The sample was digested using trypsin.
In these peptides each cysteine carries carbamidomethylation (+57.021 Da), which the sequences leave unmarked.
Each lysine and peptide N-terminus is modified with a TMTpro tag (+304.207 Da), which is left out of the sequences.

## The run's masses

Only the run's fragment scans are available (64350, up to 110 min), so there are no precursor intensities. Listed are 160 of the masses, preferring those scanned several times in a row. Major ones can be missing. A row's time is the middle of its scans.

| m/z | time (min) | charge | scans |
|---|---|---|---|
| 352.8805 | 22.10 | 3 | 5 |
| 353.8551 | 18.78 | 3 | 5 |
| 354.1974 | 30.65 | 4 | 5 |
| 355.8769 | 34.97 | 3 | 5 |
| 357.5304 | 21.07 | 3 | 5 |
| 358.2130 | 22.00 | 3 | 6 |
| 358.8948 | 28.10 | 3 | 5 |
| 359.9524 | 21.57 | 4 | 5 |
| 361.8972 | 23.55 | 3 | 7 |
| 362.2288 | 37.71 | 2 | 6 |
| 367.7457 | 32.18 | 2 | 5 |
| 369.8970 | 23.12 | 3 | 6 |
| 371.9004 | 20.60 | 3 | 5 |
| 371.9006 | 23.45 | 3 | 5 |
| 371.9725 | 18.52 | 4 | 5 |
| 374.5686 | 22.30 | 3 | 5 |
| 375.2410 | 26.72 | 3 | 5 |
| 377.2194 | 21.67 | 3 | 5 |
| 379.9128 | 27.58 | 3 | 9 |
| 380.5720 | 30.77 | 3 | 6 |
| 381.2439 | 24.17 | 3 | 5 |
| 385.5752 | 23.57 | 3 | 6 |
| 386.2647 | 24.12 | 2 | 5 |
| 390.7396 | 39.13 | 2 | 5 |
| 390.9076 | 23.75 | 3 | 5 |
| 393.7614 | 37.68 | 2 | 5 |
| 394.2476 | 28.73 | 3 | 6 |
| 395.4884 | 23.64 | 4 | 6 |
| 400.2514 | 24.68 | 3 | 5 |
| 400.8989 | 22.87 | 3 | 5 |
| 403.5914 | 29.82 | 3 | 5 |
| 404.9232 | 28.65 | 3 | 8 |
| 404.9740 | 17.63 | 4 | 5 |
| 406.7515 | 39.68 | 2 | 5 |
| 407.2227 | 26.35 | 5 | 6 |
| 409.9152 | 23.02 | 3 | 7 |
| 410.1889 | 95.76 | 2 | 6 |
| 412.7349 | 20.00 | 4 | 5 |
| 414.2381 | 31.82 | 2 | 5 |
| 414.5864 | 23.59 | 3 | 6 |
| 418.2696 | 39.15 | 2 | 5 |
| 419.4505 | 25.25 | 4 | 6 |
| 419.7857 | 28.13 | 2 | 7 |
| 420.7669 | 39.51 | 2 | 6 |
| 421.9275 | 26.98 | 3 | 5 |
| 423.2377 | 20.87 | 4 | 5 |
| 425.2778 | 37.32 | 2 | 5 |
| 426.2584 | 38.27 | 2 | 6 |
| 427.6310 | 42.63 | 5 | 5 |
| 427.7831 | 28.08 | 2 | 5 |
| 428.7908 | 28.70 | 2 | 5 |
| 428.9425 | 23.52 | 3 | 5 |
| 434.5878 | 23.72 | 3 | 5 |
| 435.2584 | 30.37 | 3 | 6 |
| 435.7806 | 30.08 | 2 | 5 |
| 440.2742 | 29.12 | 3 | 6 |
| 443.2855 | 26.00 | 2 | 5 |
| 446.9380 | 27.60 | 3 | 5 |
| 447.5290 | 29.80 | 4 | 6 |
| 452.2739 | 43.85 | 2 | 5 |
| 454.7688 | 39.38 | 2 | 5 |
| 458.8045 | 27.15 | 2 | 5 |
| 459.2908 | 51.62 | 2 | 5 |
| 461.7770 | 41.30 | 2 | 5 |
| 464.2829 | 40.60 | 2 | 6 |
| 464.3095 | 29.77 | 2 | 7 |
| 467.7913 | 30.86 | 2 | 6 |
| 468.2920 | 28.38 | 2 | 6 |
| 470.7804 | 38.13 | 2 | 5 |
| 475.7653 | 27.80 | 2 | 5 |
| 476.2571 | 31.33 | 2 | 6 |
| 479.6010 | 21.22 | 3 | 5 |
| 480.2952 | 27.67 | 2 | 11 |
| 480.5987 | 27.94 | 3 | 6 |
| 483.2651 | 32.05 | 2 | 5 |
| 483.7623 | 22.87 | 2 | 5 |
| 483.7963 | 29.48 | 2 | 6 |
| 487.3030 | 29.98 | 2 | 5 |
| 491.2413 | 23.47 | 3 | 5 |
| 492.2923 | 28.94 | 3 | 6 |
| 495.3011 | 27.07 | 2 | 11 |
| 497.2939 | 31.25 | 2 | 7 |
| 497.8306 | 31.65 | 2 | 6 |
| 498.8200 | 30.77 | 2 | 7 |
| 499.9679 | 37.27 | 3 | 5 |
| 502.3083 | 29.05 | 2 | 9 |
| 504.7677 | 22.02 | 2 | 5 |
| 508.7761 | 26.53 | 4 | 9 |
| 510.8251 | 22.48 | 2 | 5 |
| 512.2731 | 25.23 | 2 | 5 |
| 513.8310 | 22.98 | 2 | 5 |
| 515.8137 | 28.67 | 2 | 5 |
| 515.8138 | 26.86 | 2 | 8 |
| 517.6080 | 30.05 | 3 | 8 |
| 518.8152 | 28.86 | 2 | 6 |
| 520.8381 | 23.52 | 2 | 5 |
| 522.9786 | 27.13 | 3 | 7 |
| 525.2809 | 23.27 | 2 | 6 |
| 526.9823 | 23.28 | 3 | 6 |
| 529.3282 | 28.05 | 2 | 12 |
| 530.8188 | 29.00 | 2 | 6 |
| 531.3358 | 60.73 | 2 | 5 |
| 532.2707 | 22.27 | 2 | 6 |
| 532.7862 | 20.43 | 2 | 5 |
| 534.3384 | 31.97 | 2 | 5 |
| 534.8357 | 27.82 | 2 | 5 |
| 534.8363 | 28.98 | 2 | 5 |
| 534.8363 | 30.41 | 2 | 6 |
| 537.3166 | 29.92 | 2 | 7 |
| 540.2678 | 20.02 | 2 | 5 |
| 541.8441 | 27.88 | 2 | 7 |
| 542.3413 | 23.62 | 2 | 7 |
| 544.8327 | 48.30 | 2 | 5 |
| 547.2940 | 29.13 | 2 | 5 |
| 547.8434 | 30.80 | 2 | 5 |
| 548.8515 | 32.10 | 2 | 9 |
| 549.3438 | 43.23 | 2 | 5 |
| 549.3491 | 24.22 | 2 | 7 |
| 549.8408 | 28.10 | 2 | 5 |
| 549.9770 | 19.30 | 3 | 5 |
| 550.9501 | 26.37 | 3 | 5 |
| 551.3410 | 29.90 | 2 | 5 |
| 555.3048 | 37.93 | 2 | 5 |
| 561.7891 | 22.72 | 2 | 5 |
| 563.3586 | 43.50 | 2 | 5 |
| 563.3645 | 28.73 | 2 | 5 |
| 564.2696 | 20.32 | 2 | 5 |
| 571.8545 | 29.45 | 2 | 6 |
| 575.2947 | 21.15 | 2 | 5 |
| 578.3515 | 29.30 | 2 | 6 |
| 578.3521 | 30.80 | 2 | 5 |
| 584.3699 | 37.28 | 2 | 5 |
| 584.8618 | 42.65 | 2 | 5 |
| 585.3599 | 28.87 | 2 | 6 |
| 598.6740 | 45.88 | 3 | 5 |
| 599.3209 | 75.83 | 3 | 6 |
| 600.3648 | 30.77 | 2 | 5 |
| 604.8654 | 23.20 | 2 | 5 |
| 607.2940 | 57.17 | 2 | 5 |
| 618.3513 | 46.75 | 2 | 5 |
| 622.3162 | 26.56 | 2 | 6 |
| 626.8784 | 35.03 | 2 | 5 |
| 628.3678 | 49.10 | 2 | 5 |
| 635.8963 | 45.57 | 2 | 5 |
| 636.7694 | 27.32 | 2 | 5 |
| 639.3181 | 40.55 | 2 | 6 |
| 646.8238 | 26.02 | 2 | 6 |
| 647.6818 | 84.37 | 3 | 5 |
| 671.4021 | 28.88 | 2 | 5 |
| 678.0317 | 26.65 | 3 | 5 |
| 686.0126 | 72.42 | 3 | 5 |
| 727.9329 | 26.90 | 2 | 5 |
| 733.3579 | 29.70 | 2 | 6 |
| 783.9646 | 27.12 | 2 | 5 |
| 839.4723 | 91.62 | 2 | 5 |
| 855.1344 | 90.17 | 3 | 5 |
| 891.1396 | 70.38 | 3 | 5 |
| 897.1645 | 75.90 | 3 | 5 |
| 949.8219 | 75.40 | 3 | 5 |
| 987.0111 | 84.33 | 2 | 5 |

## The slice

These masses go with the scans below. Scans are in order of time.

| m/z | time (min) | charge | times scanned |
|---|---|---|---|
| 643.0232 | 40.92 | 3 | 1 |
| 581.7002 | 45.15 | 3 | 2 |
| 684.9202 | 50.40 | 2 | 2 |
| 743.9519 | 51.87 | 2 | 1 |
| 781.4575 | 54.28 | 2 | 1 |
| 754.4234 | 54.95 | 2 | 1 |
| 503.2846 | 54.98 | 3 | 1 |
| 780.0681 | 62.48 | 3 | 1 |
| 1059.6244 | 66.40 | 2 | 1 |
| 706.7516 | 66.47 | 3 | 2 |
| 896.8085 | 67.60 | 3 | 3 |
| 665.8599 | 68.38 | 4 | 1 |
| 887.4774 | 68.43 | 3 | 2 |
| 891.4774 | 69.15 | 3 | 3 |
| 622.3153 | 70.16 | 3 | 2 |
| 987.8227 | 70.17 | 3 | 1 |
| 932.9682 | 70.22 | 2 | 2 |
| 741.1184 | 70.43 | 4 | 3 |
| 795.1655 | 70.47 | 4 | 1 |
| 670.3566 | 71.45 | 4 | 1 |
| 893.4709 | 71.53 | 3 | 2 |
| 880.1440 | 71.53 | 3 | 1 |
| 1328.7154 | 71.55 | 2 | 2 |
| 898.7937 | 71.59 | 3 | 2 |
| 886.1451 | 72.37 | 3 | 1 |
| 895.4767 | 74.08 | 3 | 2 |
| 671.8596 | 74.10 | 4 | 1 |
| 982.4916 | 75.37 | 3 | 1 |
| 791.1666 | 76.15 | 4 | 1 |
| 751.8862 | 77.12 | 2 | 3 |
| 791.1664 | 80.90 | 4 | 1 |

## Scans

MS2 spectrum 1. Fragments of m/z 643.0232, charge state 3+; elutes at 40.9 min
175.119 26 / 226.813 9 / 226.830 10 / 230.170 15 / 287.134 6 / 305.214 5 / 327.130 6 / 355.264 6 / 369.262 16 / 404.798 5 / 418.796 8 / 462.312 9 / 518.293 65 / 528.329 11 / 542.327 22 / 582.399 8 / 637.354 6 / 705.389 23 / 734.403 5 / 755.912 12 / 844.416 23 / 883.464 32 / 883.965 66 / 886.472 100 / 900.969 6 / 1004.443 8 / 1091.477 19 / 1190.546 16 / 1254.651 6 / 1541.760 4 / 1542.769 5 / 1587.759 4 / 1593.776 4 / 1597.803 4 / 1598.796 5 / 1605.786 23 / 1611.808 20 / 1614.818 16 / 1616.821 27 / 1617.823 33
Sequences that fit:
- KVSCPNDTIER (secure)
Peak identities: 175.119 y1, 287.134 y2-NH3, 305.214 tag ion, 327.130 int PND, 369.262 b1(2+), 418.796 b2(2+), 462.312 b3(2+), 518.293 y4, 542.327 b4(2+), 637.354 precursor-NH3(3+), 705.389 b7(2+), 755.912 b8(2+), 844.416 y7, 1004.443 y8, 1091.477 y9, 1190.546 y10

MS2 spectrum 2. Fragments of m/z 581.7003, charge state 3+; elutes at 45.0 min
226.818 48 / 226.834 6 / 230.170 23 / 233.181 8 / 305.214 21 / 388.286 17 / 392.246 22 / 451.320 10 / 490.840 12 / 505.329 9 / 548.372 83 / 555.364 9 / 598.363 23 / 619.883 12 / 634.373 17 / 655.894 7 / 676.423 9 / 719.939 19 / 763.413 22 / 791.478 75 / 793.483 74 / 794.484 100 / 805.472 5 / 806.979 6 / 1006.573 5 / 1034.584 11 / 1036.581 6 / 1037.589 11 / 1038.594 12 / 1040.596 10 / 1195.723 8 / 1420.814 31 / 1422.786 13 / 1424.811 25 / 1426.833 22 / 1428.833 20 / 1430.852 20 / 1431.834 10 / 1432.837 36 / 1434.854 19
Sequences that fit:
- SIEEKPK (uncertain)
- SLEEKPK (uncertain)
I/L variants: identical fragment masses.
Peak identities for the leading candidate: 305.214 tag ion, 392.246 b1, 451.320 y1, 490.840 y3(2+), 505.329 b2, 548.372 y2, 555.364 y4(2+), 598.363 b5(2+), 619.883 y5(2+), 634.373 b3, 676.423 y6(2+), 763.413 b4, 1195.723 b5

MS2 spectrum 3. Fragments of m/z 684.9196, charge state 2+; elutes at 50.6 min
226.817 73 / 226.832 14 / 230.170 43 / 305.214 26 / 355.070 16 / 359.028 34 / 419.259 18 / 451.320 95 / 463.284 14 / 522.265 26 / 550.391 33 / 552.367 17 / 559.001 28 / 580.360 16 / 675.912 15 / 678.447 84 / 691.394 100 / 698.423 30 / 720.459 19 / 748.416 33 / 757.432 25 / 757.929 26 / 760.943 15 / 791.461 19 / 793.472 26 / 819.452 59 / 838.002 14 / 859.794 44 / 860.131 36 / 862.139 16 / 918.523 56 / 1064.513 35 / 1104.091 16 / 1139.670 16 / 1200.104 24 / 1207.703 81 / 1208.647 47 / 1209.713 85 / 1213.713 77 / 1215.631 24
Sequences that fit:
- GTLDGAVK (secure)
Peak identities: 305.214 tag ion, 451.320 y1, 463.284 b2, 550.391 y2, 675.912 precursor-H2O(2+), 678.447 y4, 691.394 b4, 748.416 b5, 791.461 a6, 793.472 y5, 819.452 b6, 918.523 b7

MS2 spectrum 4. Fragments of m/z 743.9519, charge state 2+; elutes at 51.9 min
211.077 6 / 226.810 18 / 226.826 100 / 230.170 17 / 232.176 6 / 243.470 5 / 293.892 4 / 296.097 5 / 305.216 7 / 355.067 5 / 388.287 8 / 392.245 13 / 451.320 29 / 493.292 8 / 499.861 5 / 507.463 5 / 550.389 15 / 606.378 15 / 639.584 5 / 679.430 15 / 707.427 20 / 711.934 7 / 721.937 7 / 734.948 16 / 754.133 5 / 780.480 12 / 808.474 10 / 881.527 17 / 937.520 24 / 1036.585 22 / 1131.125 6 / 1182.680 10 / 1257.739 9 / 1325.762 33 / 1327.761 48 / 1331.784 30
Sequences that fit:
- STLTTEVK (secure)
Peak identities: 305.216 tag ion, 392.245 b1, 451.320 y1, 493.292 b2, 550.389 y2, 606.378 b3, 679.430 y3, 707.427 b4, 734.948 precursor-H2O(2+), 780.480 y4, 808.474 b5, 881.527 y5, 937.520 b6, 1036.585 b7

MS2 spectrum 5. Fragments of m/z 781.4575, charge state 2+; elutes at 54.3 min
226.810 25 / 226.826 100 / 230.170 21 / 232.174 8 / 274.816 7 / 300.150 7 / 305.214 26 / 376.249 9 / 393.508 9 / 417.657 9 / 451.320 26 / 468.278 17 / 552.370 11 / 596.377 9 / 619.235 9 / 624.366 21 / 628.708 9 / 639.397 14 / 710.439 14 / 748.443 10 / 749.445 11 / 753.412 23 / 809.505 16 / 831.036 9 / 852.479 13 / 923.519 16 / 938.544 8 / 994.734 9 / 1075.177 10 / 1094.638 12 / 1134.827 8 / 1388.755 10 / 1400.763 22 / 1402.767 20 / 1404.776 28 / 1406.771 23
Sequences that fit:
- YGVEVASTK (secure)
Peak identities: 305.214 tag ion, 451.320 y1, 468.278 b1, 552.370 y2, 596.377 a3, 624.366 b3, 639.397 y3, 710.439 y4, 753.412 b4, 809.505 y5, 852.479 b5, 923.519 b6, 938.544 y6, 1094.638 y8

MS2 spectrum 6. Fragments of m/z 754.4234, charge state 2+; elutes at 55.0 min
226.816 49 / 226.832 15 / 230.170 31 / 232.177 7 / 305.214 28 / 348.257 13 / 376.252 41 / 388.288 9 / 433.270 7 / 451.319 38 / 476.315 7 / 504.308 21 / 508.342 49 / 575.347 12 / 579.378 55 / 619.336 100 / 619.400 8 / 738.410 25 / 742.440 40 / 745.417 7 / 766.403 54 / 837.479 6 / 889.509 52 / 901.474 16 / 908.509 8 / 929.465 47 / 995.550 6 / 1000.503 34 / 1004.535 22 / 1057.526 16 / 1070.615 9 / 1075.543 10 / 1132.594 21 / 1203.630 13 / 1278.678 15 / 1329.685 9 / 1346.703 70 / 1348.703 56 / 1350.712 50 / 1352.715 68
Sequences that fit:
- AQDFYAGK (secure)
Peak identities: 305.214 tag ion, 348.257 a1, 376.252 b1, 451.319 y1, 476.315 a2, 504.308 b2, 508.342 y2, 579.378 y3, 619.336 b3, 738.410 a4, 742.440 y4, 745.417 precursor-H2O(2+), 766.403 b4, 889.509 y5, 901.474 a5, 929.465 b5, 1000.503 b6, 1004.535 y6, 1057.526 b7, 1132.594 y7

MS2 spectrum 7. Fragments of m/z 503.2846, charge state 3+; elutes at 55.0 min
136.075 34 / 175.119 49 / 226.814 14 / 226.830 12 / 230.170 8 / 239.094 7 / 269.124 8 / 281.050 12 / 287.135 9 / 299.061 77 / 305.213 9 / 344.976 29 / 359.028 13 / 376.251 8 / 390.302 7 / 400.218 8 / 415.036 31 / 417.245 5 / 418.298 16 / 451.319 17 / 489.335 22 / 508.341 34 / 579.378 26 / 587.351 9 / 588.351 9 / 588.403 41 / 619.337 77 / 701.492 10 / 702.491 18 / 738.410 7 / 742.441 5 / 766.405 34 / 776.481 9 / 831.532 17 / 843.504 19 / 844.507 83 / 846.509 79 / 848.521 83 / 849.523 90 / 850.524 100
Same neutral mass as scan 6, in a different charge state and at about the same time. The peaks in common include scan 6's b1, b3, b4, y1, y2, y3 and y4.
Sequences that fit:
- AQDFYAGK (secure)
Peak identities: 136.075 immonium Y, 305.213 tag ion, 376.251 b1, 451.319 y1, 508.341 y2, 579.378 y3, 619.337 b3, 738.410 a4, 742.441 y4, 766.405 b4

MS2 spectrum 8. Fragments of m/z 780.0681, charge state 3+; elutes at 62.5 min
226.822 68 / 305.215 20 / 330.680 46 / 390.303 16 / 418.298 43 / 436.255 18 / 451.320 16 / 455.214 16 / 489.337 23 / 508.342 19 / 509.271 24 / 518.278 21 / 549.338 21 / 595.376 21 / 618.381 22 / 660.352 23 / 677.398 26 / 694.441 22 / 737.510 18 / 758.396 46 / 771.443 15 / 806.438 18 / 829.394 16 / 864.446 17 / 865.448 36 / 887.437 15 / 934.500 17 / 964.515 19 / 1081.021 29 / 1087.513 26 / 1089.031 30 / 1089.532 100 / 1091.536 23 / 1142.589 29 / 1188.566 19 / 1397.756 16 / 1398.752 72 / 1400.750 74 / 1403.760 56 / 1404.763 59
Sequences that fit:
- MIQEQTMLNVADNSGARR (probable)
Peak identities: 305.215 tag ion, 330.680 y6(2+), 436.255 b1, 549.338 b2, 660.352 y6, 677.398 b3, 806.438 b4, 829.394 y8-NH3, 934.500 b5
Likely interfering peptide: LAEMDVSGK/2 at m/z 779.44, with 451.320 y1, 489.337 b2, 508.342 y2, 595.376 y3, 618.381 b3, 694.441 y4, 864.446 b5

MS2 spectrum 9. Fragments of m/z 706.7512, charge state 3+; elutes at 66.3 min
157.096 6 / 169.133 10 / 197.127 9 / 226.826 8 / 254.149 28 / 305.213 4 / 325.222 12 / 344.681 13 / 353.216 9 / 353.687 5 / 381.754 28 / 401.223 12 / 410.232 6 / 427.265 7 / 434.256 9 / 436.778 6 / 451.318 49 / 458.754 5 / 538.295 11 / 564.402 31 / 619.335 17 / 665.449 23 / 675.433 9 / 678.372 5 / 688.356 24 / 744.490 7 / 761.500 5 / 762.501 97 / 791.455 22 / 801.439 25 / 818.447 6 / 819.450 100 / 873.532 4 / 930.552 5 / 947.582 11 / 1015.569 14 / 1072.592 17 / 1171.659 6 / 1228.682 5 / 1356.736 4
Sequences that fit:
- EGQSLPVGVGQPTLK (secure)
Peak identities: 157.096 int VG, 169.133 int PV-CO, 197.127 int PV, 254.149 int PVG, 305.213 tag ion, 353.216 int PVGV, 381.754 y4(2+), 434.256 b1, 436.778 y5-H2O(2+), 451.318 y1, 538.295 int PVGVGQ, 564.402 y2, 619.335 b3, 665.449 y3, 688.356 b4-H2O, 744.490 y4-H2O, 762.501 y4, 791.455 a5, 801.439 b5-H2O, 819.450 b5, 873.532 y5-NH3, 930.552 y6-NH3, 947.582 y6, 1015.569 b7, 1072.592 b8, 1171.659 b9, 1228.682 b10, 1356.736 b11

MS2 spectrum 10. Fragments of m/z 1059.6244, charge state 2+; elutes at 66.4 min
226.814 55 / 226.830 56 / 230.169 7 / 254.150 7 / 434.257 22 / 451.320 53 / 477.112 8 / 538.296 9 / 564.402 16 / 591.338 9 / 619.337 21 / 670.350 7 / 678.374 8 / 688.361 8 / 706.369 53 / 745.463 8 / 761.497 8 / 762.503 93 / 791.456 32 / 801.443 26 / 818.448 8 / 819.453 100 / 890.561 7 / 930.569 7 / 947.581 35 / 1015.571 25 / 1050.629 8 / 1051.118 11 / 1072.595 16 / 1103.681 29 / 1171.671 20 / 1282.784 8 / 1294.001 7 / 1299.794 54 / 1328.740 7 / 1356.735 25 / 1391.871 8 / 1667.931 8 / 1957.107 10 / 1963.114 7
The same neutral mass as scan 9, at another charge and at about the same time. The peaks in common include scan 9's b7, b8, b9, b11, y1, y2, y4 and y6.
Sequences that fit:
- EGQSLPVGVGQPTLK (secure)
Peak identities: 254.150 int PVG, 434.257 b1, 451.320 y1, 538.296 int PVGVGQ, 564.402 y2, 591.338 a3, 619.337 b3, 678.374 a4, 688.361 b4-H2O, 706.369 b4, 762.503 y4, 791.456 a5, 801.443 b5-H2O, 819.453 b5, 890.561 y5, 947.581 y6, 1015.571 b7, 1051.118 precursor-NH3(2+), 1072.595 b8, 1103.681 y8, 1171.671 b9, 1299.794 y10, 1328.740 a11, 1356.735 b11, 1667.931 b14

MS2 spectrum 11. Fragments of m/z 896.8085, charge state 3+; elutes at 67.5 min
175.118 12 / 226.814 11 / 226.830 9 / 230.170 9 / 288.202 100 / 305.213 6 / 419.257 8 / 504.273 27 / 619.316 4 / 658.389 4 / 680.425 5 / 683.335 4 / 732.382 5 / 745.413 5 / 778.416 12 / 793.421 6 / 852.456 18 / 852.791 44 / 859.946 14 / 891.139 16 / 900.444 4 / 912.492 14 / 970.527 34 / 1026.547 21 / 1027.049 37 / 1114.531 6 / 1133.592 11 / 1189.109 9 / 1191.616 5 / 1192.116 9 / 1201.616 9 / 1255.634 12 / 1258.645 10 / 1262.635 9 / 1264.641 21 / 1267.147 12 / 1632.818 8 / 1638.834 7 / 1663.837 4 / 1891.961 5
Sequences that fit:
- NW[Dioxidation]IDKEEYPQSAAIDLR (probable)
Peak identities: 175.118 y1, 288.202 y2, 305.213 tag ion, 419.257 b1, 619.316 b2-H2O, 658.389 y6, 745.413 y7, 778.416 b7(2+), 859.946 b8(2+), 891.139 precursor-NH3(3+), 912.492 y13(2+), 970.527 y9, 1026.547 y15(2+), 1027.049 y15(2+)+i, 1133.592 y10, 1262.635 y11

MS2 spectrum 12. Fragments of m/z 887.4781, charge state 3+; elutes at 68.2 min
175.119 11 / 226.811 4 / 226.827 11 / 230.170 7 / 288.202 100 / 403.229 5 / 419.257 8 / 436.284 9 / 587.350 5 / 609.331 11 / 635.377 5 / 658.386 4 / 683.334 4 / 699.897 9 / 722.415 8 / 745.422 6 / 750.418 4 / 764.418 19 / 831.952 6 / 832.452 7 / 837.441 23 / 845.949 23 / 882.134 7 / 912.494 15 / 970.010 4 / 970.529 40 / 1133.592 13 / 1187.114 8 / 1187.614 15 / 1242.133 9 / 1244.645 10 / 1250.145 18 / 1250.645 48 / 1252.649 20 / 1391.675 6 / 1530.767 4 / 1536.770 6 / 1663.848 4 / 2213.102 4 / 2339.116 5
Compared with scan 11, this peptide measures about 27.99 Da lighter. Recurring here: scan 11's b1, y1, y2, y6, y7, y9, y10 and y13(2+). Shifted by that mass, divided by the ion's charge: scan 11's b7(2+) to 764.418, b8(2+) to 845.949.
Sequences that fit:
- NW[Trp->Kynurenin]IDKEEYPQSAAIDLR (probable)
Peak identities: 175.119 y1, 288.202 y2, 403.229 y3, 419.257 b1, 587.350 y5, 609.331 b2, 635.377 b5(2+), 658.386 y6, 699.897 b6(2+), 722.415 b3, 745.422 y7, 764.418 b7(2+), 837.441 b4, 845.949 b8(2+), 912.494 y13(2+), 970.010 y14(2+), 970.529 y9, 1133.592 y10, 1187.114 b15(2+), 1187.614 b15(2+)+i, 1391.675 y12

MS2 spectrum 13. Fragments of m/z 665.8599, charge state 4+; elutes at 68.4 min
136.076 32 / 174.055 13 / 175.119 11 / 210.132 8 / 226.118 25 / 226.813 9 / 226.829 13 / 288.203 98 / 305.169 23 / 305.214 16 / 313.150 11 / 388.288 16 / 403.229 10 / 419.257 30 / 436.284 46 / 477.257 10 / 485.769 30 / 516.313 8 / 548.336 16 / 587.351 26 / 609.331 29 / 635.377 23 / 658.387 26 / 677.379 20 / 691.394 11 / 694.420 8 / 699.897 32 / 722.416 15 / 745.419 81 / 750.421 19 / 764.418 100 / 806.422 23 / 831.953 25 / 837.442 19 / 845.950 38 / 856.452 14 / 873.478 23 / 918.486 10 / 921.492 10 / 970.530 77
Same neutral mass as scan 12, at another charge and at about the same time. Recurring here: that scan's b8(2+), y1, y2, y3, y5, y6, y7 and y9.
Sequences that fit:
- NW[Trp->Kynurenin]IDKEEYPQSAAIDLR (probable)
Peak identities: 136.076 immonium Y, 175.119 y1, 226.118 int PQ, 288.203 y2, 305.214 tag ion, 313.150 int PQS, 403.229 y3, 419.257 b1, 477.257 y9-NH3(2+), 485.769 y9(2+), 516.313 y4, 548.336 int DK, 587.351 y5, 609.331 b2, 635.377 b5(2+), 658.387 y6, 677.379 int DKE, 691.394 int KEE, 694.420 a3, 699.897 b6(2+), 722.416 b3, 745.419 y7, 764.418 b7(2+), 806.422 int DKEE, 837.442 b4, 845.950 b8(2+), 856.452 y8-NH3, 873.478 y8, 970.530 y9

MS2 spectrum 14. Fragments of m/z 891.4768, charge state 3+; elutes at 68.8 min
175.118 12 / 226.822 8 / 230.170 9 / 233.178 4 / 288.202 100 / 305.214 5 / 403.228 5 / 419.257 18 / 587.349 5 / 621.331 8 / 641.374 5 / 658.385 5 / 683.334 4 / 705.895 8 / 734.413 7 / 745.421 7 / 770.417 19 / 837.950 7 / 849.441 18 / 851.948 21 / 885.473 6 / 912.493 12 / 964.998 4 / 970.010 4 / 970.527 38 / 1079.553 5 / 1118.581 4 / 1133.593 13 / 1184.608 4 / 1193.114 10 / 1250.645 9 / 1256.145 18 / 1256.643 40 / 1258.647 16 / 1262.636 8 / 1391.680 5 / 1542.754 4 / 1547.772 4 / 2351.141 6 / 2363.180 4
Relative to scan 12, this peptide measures about 12.00 Da heavier. The peaks in common include scan 12's y5, y6, y7, y9, y10, y12, y13(2+) and y14(2+). Moved by the same mass, divided by the ion's charge: that scan's b2 to 621.331, b3 to 734.413, b4 to 849.441, b5(2+) to 641.374, b6(2+) to 705.895.
Sequences that fit:
- NW[Oxidation]IDKEEYPQSAAIDLR (probable)
Peak identities: 175.118 y1, 288.202 y2, 305.214 tag ion, 403.228 y3, 419.257 b1, 587.349 y5, 621.331 b2, 641.374 b5(2+), 658.385 y6, 705.895 b6(2+), 734.413 b3, 745.421 y7, 770.417 b7(2+), 849.441 b4, 851.948 b8(2+), 885.473 precursor-H2O(3+), 912.493 y13(2+), 970.010 y14(2+), 970.527 y9, 1118.581 y16-H2O(2+), 1133.593 y10, 1184.608 b15-NH3(2+), 1193.114 b15(2+), 1262.636 y11, 1391.680 y12

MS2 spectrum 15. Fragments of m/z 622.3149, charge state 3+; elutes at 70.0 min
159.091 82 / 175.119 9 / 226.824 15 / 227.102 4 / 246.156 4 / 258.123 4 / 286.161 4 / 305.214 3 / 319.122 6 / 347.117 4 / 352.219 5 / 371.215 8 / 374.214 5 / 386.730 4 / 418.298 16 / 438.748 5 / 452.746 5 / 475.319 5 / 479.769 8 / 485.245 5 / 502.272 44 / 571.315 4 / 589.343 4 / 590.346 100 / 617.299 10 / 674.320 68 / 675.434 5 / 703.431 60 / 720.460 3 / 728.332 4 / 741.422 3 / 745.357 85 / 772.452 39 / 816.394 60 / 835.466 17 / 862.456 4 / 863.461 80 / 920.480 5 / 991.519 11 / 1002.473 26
Sequences that fit:
- IGDLCWAAGDQQAR (secure)
Peak identities: 159.091 immonium W, 175.119 y1, 246.156 y2, 258.123 int WA, 305.214 tag ion, 319.122 int CW-CO, 347.117 int CW, 374.214 y3, 418.298 b1, 475.319 b2, 485.245 y4-NH3, 502.272 y4, 590.346 b3, 617.299 y5, 674.320 y6, 675.434 a4, 703.431 b4, 728.332 y7-NH3, 745.357 y7, 816.394 y8, 835.466 a5, 863.461 b5, 1002.473 y9

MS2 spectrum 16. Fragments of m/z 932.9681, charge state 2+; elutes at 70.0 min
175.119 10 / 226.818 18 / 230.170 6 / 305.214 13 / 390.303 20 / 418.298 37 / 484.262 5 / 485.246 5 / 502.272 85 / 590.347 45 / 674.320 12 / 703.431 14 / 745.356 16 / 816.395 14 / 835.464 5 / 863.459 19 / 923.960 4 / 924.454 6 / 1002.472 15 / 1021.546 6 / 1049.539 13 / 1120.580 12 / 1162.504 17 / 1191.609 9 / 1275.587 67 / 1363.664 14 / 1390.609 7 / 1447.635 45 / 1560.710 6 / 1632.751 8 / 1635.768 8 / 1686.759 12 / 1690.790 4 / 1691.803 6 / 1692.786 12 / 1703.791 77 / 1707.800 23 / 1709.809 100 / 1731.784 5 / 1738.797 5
Same neutral mass as scan 15, in a different charge state and at about the same time. Recurring here: that scan's b4, b5, y1, y4, y6, y7, y8 and y9.
Sequences that fit:
- IGDLCWAAGDQQAR (secure)
Peak identities: 175.119 y1, 305.214 tag ion, 390.303 a1, 418.298 b1, 484.262 y4-H2O, 485.246 y4-NH3, 502.272 y4, 590.347 b3, 674.320 y6, 703.431 b4, 745.356 y7, 816.395 y8, 835.464 a5, 863.459 b5, 923.960 precursor-H2O(2+), 924.454 precursor-NH3(2+), 1002.472 y9, 1021.546 a6, 1049.539 b6, 1120.580 b7, 1162.504 y10, 1191.609 b8, 1275.587 y11, 1363.664 b10, 1390.609 y12, 1447.635 y13

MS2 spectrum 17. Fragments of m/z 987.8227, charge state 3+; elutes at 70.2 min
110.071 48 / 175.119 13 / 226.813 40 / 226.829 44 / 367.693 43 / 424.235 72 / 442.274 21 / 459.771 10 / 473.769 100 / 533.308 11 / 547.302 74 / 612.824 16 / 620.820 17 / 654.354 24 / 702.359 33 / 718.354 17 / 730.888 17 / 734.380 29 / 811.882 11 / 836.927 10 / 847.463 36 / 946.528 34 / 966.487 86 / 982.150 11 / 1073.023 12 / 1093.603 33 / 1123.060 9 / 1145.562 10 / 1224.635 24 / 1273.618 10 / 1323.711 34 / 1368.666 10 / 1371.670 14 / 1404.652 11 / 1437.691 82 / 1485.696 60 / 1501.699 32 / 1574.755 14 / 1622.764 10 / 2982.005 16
Sequences that fit:
- HYEIVFMVHPDQSEQVPGM[Oxidation]IER (secure)
Peak identities: 110.071 immonium H, 175.119 y1, 367.693 b3(2+), 424.235 b4(2+), 442.274 b1, 473.769 b5(2+), 547.302 b6(2+), 612.824 b7(2+), 654.354 y6-CH4SO, 718.354 y6, 730.888 b9(2+), 734.380 b3, 836.927 b11(2+), 847.463 b4, 946.528 b5, 966.487 precursor-CH4SO(3+), 982.150 precursor-NH3(3+), 1073.023 b15(2+), 1093.603 b6, 1224.635 b7, 1323.711 b8, 1404.652 y12, 1437.691 y13-CH4SO, 1501.699 y13, 1574.755 y14-CH4SO

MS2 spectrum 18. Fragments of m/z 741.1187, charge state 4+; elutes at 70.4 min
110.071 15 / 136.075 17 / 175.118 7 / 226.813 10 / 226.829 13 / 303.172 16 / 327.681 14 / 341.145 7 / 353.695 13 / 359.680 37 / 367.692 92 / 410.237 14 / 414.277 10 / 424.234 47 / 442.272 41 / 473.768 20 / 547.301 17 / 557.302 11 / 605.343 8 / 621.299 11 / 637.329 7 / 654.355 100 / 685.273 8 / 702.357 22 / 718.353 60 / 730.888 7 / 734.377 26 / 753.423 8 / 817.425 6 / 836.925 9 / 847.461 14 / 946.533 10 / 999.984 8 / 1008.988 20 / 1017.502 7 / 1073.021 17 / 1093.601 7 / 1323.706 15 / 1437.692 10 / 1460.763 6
The same neutral mass as scan 17, at another charge and at about the same time. The peaks in common include that scan's b6, b6(2+), b8, b9(2+), b11(2+), b15(2+), y1 and y6.
Sequences that fit:
- HYEIVFMVHPDQSEQVPGM[Oxidation]IER (secure)
Peak identities: 110.071 immonium H, 136.075 immonium Y, 175.118 y1, 303.172 b2(2+), 327.681 y6-CH4SO(2+), 341.145 int PDQ, 359.680 y6(2+), 367.692 b3(2+), 414.277 a1, 424.234 b4(2+), 442.272 b1, 473.768 b5(2+), 547.301 b6(2+), 557.302 y5-CH4SO, 621.299 y5, 654.355 y6-CH4SO, 685.273 int PDQSEQ, 718.353 y6, 730.888 b9(2+), 734.377 b3, 753.423 y7-CH4SO, 817.425 y7, 836.925 b11(2+), 847.461 b4, 946.533 b5, 999.984 b14-H2O(2+), 1008.988 b14(2+), 1073.021 b15(2+), 1093.601 b6, 1323.706 b8, 1437.692 y13-CH4SO, 1460.763 b9

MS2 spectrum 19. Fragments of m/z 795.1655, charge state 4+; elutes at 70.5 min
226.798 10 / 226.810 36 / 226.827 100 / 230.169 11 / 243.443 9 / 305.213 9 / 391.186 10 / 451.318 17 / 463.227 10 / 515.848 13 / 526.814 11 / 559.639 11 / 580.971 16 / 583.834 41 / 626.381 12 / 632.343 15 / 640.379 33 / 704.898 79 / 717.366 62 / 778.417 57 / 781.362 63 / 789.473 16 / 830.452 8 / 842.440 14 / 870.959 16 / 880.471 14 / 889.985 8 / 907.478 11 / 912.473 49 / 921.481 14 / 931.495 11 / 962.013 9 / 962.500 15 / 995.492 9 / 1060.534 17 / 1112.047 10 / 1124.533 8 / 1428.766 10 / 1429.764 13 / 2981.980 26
Sequences that fit:
- AKEDNIEM[Oxidation]QGTVLETLPNTM[Oxidation]FR (secure)
Peak identities: 305.213 tag ion, 391.186 y6(2+), 526.814 b4(2+), 583.834 b5(2+), 640.379 b6(2+), 704.898 b7(2+), 717.366 y6-CH4SO, 778.417 b8(2+), 781.362 y6, 830.452 y7-CH4SO, 842.440 b9(2+), 870.959 b10(2+), 912.473 b11-H2O(2+), 921.481 b11(2+), 931.495 y8-CH4SO, 962.013 b12-H2O(2+), 962.500 b12-NH3(2+), 995.492 y8, 1060.534 y9-CH4SO, 1124.533 y9

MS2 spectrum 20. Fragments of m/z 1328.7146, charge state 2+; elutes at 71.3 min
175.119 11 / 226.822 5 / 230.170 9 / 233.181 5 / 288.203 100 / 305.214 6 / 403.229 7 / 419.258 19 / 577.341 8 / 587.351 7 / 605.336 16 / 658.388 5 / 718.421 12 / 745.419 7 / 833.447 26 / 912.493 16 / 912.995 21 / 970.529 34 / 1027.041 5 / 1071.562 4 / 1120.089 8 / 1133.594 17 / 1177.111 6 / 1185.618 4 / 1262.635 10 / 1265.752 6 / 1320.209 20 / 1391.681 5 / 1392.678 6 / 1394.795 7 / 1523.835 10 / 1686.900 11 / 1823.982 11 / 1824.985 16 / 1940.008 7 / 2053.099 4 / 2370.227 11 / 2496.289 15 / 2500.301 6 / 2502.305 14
Relative to scan 13, this peptide measures about 4.00 Da lighter. Recurring here: scan 13's b1, y1, y2, y3, y5, y6, y7 and y9. Shifted by that mass: scan 13's b2 to 605.336, b3 to 718.421, b4 to 833.447.
Sequences that fit:
- NWIDKEEYPQSAAIDLR (secure)
Peak identities: 175.119 y1, 288.203 y2, 305.214 tag ion, 403.229 y3, 419.258 b1, 577.341 a2, 587.351 y5, 605.336 b2, 658.388 y6, 718.421 b3, 745.419 y7, 833.447 b4, 912.493 y13(2+), 912.995 y13(2+)+i, 970.529 y9, 1133.594 y10, 1262.635 y11, 1265.752 b5, 1320.209 precursor-NH3(2+), 1391.681 y12, 1392.678 y12+i, 1394.795 b6, 1523.835 b7, 1686.900 b8, 1823.982 y13, 1824.985 y13+i

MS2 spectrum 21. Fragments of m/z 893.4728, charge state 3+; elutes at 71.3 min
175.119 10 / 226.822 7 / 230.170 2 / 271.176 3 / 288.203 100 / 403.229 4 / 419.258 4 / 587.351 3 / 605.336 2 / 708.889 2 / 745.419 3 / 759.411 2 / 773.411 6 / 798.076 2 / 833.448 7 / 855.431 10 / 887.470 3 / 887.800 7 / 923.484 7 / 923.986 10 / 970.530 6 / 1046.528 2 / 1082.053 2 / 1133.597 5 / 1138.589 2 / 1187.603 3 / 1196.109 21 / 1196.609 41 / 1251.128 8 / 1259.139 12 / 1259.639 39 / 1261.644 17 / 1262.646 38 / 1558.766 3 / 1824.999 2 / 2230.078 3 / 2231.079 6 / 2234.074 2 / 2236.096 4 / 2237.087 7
Relative to scan 20, this peptide measures about 21.98 Da heavier. Shared peaks include that scan's y1, y2, y3, y5, y7, y9, y10 and y11. Moved by the same mass: that scan's b4 to 855.431.
Sequences that fit:
- NWIDKEEYPQSAAIDLR and a sodium ion in place of a proton (+21.982 Da), position not fixed by the fragments (probable)
Peak identities: 175.119 y1, 271.176 y2-NH3, 288.203 y2, 403.229 y3, 419.258 b1, 587.351 y5, 605.336 b2, 708.889 b6(2+), 745.419 y7, 773.411 b7(2+), 855.431 b4, 887.470 precursor-H2O(3+), 887.800 precursor-NH3(3+), 970.530 y9, 1046.528 b12(2+), 1082.053 b13(2+), 1133.597 y10, 1138.589 b14(2+), 1187.603 b15-NH3(2+), 1196.109 b15(2+), 1196.609 b15(2+)+i, 1262.646 y11

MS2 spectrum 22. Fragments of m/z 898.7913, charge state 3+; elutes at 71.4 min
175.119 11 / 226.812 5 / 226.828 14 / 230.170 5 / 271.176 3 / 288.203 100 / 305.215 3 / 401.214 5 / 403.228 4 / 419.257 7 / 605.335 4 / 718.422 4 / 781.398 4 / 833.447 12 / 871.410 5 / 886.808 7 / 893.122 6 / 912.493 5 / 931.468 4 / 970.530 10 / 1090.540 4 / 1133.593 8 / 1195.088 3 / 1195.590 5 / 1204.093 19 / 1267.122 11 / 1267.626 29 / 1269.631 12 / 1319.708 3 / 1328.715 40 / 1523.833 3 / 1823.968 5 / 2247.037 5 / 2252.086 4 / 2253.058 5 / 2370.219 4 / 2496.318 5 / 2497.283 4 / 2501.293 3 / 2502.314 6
Against scan 20, the neutral mass is about 37.94 Da heavier. Shared peaks include scan 20's b3, y1, y2, y3, y9, y10, y13 and y13(2+).
Sequences that fit:
- NWIDKEEYPQSAAIDLR and a calcium ion in place of two protons (+37.947 Da), position not fixed by the fragments (probable)
Peak identities: 175.119 y1, 271.176 y2-NH3, 288.203 y2, 305.215 tag ion, 403.228 y3, 419.257 b1, 605.335 b2, 718.422 b3, 781.398 b7(2+), 893.122 precursor-NH3(3+), 912.493 y13(2+), 970.530 y9, 1133.593 y10, 1195.088 b15-H2O(2+), 1195.590 b15-H2O(2+)+i, 1204.093 b15(2+), 1823.968 y13

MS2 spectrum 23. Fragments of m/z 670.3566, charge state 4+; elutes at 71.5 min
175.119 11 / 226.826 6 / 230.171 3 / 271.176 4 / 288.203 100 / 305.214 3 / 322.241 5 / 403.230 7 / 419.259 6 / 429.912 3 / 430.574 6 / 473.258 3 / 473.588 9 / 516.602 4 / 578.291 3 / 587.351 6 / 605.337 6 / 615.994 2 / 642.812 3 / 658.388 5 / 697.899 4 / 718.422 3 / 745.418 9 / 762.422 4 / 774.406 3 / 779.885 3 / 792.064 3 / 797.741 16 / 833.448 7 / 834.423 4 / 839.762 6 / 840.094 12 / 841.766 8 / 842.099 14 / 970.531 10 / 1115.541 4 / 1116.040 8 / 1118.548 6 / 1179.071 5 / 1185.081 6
Sequences that fit: none found

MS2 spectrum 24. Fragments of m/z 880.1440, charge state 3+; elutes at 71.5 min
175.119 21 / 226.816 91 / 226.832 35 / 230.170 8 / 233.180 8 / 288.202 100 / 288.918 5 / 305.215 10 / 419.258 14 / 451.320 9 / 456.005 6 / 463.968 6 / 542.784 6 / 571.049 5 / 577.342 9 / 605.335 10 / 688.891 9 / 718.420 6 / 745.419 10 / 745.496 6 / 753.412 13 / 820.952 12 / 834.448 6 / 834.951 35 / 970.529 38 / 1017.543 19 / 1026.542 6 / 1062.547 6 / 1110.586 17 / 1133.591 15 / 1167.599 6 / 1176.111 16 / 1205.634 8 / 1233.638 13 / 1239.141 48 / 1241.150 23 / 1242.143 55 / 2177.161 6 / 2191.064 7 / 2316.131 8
Against scan 20, this peptide measures about 18.00 Da lighter. Shared peaks include scan 20's b1, b2, b3, y1, y2, y7, y9 and y10.
Sequences that fit:
- NWID[Dehydrated]KEEYPQSAAIDLR (uncertain)
- NWIDKE[Dehydrated]EYPQSAAIDLR (outside chance)
The peaks do not settle the modification site.
Peak identities for the leading candidate: 175.119 y1, 288.202 y2, 305.215 tag ion, 419.258 b1, 577.342 a2, 605.335 b2, 688.891 b6(2+), 718.420 b3, 745.419 y7, 753.412 b7(2+), 834.951 b8(2+), 970.529 y9, 1017.543 y15(2+), 1026.542 b12(2+), 1110.586 y16(2+), 1133.591 y10, 1167.599 b15-NH3(2+), 1176.111 b15(2+)

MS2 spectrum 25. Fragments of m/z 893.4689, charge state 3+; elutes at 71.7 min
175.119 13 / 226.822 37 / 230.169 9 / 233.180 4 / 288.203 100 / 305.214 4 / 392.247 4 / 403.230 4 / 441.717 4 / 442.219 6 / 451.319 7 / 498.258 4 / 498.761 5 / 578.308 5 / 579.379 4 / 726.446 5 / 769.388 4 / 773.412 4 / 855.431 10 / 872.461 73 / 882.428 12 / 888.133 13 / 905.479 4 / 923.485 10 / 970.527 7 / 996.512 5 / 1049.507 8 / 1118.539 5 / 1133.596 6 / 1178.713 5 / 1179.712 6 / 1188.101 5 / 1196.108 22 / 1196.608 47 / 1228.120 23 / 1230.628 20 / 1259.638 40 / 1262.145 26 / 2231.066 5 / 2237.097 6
Sequences that fit:
- NWIDKEEYPQSAAIDLR + a sodium ion in place of a proton (+21.982 Da) (site open) (uncertain)
Peak identities: 175.119 y1, 288.203 y2, 305.214 tag ion, 403.230 y3, 773.412 b7(2+), 855.431 b4, 970.527 y9, 1133.596 y10, 1196.108 b15(2+), 1196.608 b15(2+)+i

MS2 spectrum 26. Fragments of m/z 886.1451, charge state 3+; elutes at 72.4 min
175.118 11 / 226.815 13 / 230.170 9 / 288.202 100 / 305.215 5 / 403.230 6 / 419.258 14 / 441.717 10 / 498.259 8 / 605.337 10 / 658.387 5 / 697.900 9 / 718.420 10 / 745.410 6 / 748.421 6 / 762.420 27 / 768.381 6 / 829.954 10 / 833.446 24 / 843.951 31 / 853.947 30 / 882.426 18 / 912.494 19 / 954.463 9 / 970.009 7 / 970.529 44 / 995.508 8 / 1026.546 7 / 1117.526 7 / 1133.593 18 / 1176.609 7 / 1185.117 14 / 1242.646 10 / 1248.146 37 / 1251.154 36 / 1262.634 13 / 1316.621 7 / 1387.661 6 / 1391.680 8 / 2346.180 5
Same neutral mass as scan 20, at another charge. The peaks in common include that scan's y2, y3, y6, y9, y10, y11, y12 and y13(2+).
Sequences that fit:
- NWIDKEEYPQSAAIDLR (secure)
Peak identities: 175.118 y1, 288.202 y2, 305.215 tag ion, 403.230 y3, 419.258 b1, 605.337 b2, 658.387 y6, 697.900 b6(2+), 718.420 b3, 762.420 b7(2+), 833.446 b4, 843.951 b8(2+), 912.494 y13(2+), 970.009 y14(2+), 970.529 y9, 1026.546 y15(2+), 1133.593 y10, 1176.609 b15-NH3(2+), 1185.117 b15(2+), 1262.634 y11, 1391.680 y12
Likely interfering peptide: YDANNIYLAAQYTQTYNATR/3 at m/z 886.77, with 768.381 b4, 882.426 b5, 954.463 y8, 995.508 b6, 1117.526 y9, 1316.621 y11, 1387.661 y12

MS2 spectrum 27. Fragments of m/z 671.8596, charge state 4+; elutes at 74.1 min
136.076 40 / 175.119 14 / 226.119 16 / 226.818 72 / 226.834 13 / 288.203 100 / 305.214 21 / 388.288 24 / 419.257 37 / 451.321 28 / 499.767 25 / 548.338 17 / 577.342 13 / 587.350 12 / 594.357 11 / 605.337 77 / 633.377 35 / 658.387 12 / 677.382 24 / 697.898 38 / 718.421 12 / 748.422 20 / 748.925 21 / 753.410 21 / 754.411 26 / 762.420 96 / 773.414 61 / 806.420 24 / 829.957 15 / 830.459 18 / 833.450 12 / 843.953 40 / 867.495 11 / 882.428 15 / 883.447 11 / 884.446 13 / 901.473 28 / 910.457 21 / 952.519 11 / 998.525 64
Relative to scan 20, this peptide measures about 27.99 Da heavier. The peaks in common include that scan's b1, b2, b3, b4, y1, y2, y5 and y6. Shifted by that mass: scan 20's y7 to 773.414, y9 to 998.525.
Sequences that fit:
- NWIDKEEYPQS[Formyl]AAIDLR (probable)
Peak identities: 136.076 immonium Y, 175.119 y1, 226.119 int PQ, 288.203 y2, 305.214 tag ion, 419.257 b1, 499.767 y9(2+), 548.338 int DK, 577.342 a2, 587.350 y5, 605.337 b2, 633.377 b5(2+), 658.387 y6, 677.382 int DKE, 697.898 b6(2+), 718.421 b3, 753.410 b7-H2O(2+), 762.420 b7(2+), 773.414 y7, 806.420 int DKEE, 833.450 b4, 843.953 b8(2+), 884.446 y8-NH3, 901.473 y8, 998.525 y9

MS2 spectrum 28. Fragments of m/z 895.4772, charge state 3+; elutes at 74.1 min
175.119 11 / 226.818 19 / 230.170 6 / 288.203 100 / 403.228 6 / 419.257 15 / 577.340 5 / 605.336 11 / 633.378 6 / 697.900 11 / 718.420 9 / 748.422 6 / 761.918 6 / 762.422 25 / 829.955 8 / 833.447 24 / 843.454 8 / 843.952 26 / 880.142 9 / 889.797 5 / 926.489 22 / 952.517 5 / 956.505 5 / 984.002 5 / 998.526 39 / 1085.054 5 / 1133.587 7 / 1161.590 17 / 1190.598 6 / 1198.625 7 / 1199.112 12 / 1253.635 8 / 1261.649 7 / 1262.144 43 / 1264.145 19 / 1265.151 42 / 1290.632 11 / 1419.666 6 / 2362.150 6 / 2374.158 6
Same neutral mass as scan 27, at another charge and at about the same time. Shared peaks include scan 27's b4, b5(2+), b6(2+), b7(2+), b8(2+), y1, y2 and y9.
Sequences that fit:
- NWIDKEEYPQS[Formyl]AAIDLR (probable)
Peak identities: 175.119 y1, 288.203 y2, 403.228 y3, 419.257 b1, 577.340 a2, 605.336 b2, 633.378 b5(2+), 697.900 b6(2+), 718.420 b3, 762.422 b7(2+), 833.447 b4, 843.952 b8(2+), 889.797 precursor-NH3(3+), 926.489 y13(2+), 956.505 b10(2+), 984.002 y14(2+), 998.526 y9, 1085.054 b13(2+), 1133.587 y16(2+), 1161.590 y10, 1190.598 b15-NH3(2+), 1199.112 b15(2+), 1290.632 y11, 1419.666 y12

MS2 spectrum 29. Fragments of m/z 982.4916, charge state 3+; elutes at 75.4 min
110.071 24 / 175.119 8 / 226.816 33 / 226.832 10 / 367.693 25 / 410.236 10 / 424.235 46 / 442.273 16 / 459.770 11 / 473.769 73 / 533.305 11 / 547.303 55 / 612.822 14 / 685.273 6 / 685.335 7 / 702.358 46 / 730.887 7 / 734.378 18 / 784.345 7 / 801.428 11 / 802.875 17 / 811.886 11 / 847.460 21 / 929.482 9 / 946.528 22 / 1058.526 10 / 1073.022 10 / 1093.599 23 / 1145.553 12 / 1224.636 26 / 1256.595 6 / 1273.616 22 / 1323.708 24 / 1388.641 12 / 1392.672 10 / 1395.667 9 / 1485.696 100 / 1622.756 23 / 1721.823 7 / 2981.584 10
Compared with scan 18, the neutral mass is about 15.99 Da lighter. Shared peaks include that scan's b5, b5(2+), b6, b6(2+), b8, b9(2+), b15(2+) and y1. Moved by the same mass: scan 18's y6 to 702.358, y7 to 801.428.
Sequences that fit:
- HYEIVFMVHPDQSEQVPGMIER (secure)
Peak identities: 110.071 immonium H, 175.119 y1, 367.693 b3(2+), 424.235 b4(2+), 442.273 b1, 473.769 b5(2+), 547.303 b6(2+), 612.822 b7(2+), 685.273 int PDQSEQ, 685.335 y6-NH3, 702.358 y6, 730.887 b9(2+), 734.378 b3, 801.428 y7, 802.875 y14-H2O(2+), 811.886 y14(2+), 847.460 b4, 929.482 y8, 946.528 b5, 1058.526 y9, 1073.022 b15(2+), 1093.599 b6, 1145.553 y10, 1224.636 b7, 1256.595 y11-NH3, 1273.616 y11, 1323.708 b8, 1388.641 y12, 1485.696 y13, 1622.756 y14, 1721.823 y15

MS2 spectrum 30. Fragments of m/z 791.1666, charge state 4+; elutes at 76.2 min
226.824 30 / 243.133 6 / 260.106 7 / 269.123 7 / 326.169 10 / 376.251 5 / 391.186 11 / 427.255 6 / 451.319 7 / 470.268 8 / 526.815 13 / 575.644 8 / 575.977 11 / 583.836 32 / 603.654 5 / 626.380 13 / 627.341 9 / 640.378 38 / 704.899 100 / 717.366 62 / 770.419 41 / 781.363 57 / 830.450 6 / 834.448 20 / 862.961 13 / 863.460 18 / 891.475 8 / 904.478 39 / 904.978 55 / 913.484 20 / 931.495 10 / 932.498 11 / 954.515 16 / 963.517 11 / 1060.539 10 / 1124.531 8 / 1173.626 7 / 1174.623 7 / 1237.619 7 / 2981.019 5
Relative to scan 19, this peptide measures about 16.00 Da lighter. The peaks in common include scan 19's b4(2+), b5(2+), b6(2+), b7(2+), y6, y6(2+) and y9. Moved by the same mass, divided by the ion's charge: that scan's b8(2+) to 770.419, b9(2+) to 834.448, b10(2+) to 862.961, b11(2+) to 913.484.
Sequences that fit:
- AKEDNIEMQGTVLETLPNTM[Oxidation]FR (secure)
Peak identities: 243.133 int IE, 260.106 int MQ, 376.251 b1, 391.186 y6(2+), 526.815 b4(2+), 583.836 b5(2+), 640.378 b6(2+), 704.899 b7(2+), 717.366 y6-CH4SO, 770.419 b8(2+), 781.363 y6, 830.450 y7-CH4SO, 834.448 b9(2+), 862.961 b10(2+), 863.460 b10(2+)+i, 904.478 b11-H2O(2+), 904.978 b11-NH3(2+), 913.484 b11(2+), 931.495 y8-CH4SO, 932.498 y8-CH4SO+i, 1060.539 y9-CH4SO, 1124.531 y9, 1173.626 y10-CH4SO, 1174.623 y10-CH4SO+i, 1237.619 y10

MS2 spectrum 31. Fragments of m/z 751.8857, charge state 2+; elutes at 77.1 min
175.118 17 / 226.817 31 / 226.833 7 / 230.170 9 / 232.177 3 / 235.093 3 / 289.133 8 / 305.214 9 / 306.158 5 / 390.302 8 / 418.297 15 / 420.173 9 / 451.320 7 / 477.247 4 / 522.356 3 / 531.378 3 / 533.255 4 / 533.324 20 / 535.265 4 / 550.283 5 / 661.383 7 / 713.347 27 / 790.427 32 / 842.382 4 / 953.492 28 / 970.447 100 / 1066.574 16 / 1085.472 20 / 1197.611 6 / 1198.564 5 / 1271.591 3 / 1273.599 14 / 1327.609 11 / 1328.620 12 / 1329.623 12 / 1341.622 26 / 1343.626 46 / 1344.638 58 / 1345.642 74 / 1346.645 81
Sequences that fit:
- LDGAEYLMMR (secure)
Peak identities: 175.118 y1, 289.133 y2-NH3, 305.214 tag ion, 306.158 y2, 390.302 a1, 418.297 b1, 420.173 y3-NH3, 533.255 y4-NH3, 533.324 b2, 550.283 y4, 661.383 b4, 713.347 y5, 790.427 b5, 842.382 y6, 953.492 b6, 970.447 y8, 1066.574 b7, 1085.472 y9, 1197.611 b8

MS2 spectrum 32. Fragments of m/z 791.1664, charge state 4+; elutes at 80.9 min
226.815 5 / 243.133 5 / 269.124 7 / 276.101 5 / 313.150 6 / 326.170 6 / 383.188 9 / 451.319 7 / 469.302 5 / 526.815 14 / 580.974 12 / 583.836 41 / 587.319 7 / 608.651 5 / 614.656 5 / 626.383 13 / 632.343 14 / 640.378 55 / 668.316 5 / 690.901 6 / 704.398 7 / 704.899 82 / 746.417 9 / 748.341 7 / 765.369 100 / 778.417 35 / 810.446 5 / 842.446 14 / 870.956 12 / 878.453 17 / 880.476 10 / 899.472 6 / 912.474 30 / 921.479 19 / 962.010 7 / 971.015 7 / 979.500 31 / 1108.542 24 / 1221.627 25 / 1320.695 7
Same precursor as scan 30, but 5 min later. A modification may sit on another residue here, which would move the fragments between the two sites. Shared peaks include scan 30's b4(2+), b5(2+), b6(2+) and b7(2+).
Sequences that fit:
- AKEDNIEM[Oxidation]QGTVLETLPNTMFR (secure)
Peak identities: 243.133 int IE, 276.101 int M[Oxidation]Q, 313.150 int PNT, 383.188 y6(2+), 469.302 b3(2+), 526.815 b4(2+), 583.836 b5(2+), 640.378 b6(2+), 668.316 y5, 704.899 b7(2+), 748.341 y6-NH3, 765.369 y6, 778.417 b8(2+), 842.446 b9(2+), 870.956 b10(2+), 878.453 y7, 912.474 b11-H2O(2+), 921.479 b11(2+), 962.010 b12-H2O(2+), 971.015 b12(2+), 979.500 y8, 1108.542 y9, 1221.627 y10, 1320.695 y11

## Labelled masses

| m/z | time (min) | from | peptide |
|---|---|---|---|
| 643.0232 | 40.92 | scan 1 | KVSCPNDTIER |
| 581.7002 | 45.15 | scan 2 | SIEEKPK (I or L uncertain) |
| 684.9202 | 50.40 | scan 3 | GTLDGAVK |
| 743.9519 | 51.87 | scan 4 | STLTTEVK |
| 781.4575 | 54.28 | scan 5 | YGVEVASTK |
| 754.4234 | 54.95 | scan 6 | AQDFYAGK |
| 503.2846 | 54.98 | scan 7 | AQDFYAGK |
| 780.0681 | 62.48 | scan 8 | MIQEQTMLNVADNSGARR |
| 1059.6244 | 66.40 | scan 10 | EGQSLPVGVGQPTLK |
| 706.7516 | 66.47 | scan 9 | EGQSLPVGVGQPTLK |
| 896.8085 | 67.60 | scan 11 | NW[Dioxidation]IDKEEYPQSAAIDLR |
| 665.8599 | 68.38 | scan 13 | NW[Trp->Kynurenin]IDKEEYPQSAAIDLR |
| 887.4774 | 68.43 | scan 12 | NW[Trp->Kynurenin]IDKEEYPQSAAIDLR |
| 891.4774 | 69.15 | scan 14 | NW[Oxidation]IDKEEYPQSAAIDLR |
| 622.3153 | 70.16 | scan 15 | IGDLCWAAGDQQAR |
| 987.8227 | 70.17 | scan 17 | HYEIVFMVHPDQSEQVPGM[Oxidation]IER |
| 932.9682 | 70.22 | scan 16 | IGDLCWAAGDQQAR |
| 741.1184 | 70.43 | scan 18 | HYEIVFMVHPDQSEQVPGM[Oxidation]IER |
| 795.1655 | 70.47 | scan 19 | AKEDNIEM[Oxidation]QGTVLETLPNTM[Oxidation]FR |
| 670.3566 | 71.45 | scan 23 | not assigned |
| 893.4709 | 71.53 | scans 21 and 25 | NWIDKEEYPQSAAIDLR + a sodium ion in place of a proton (+21.982 Da) (site open) |
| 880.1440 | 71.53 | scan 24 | NWID[Dehydrated]KEEYPQSAAIDLR (site uncertain) |
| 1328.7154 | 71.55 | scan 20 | NWIDKEEYPQSAAIDLR |
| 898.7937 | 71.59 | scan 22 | NWIDKEEYPQSAAIDLR, carrying a calcium ion in place of two protons (+37.947 Da) at an undetermined site |
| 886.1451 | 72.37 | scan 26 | NWIDKEEYPQSAAIDLR |
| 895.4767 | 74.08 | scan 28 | NWIDKEEYPQS[Formyl]AAIDLR |
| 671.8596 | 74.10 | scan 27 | NWIDKEEYPQS[Formyl]AAIDLR |
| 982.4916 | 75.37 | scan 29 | HYEIVFMVHPDQSEQVPGMIER |
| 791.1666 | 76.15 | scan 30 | AKEDNIEMQGTVLETLPNTM[Oxidation]FR |
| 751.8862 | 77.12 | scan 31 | LDGAEYLMMR |
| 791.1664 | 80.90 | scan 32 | AKEDNIEM[Oxidation]QGTVLETLPNTMFR |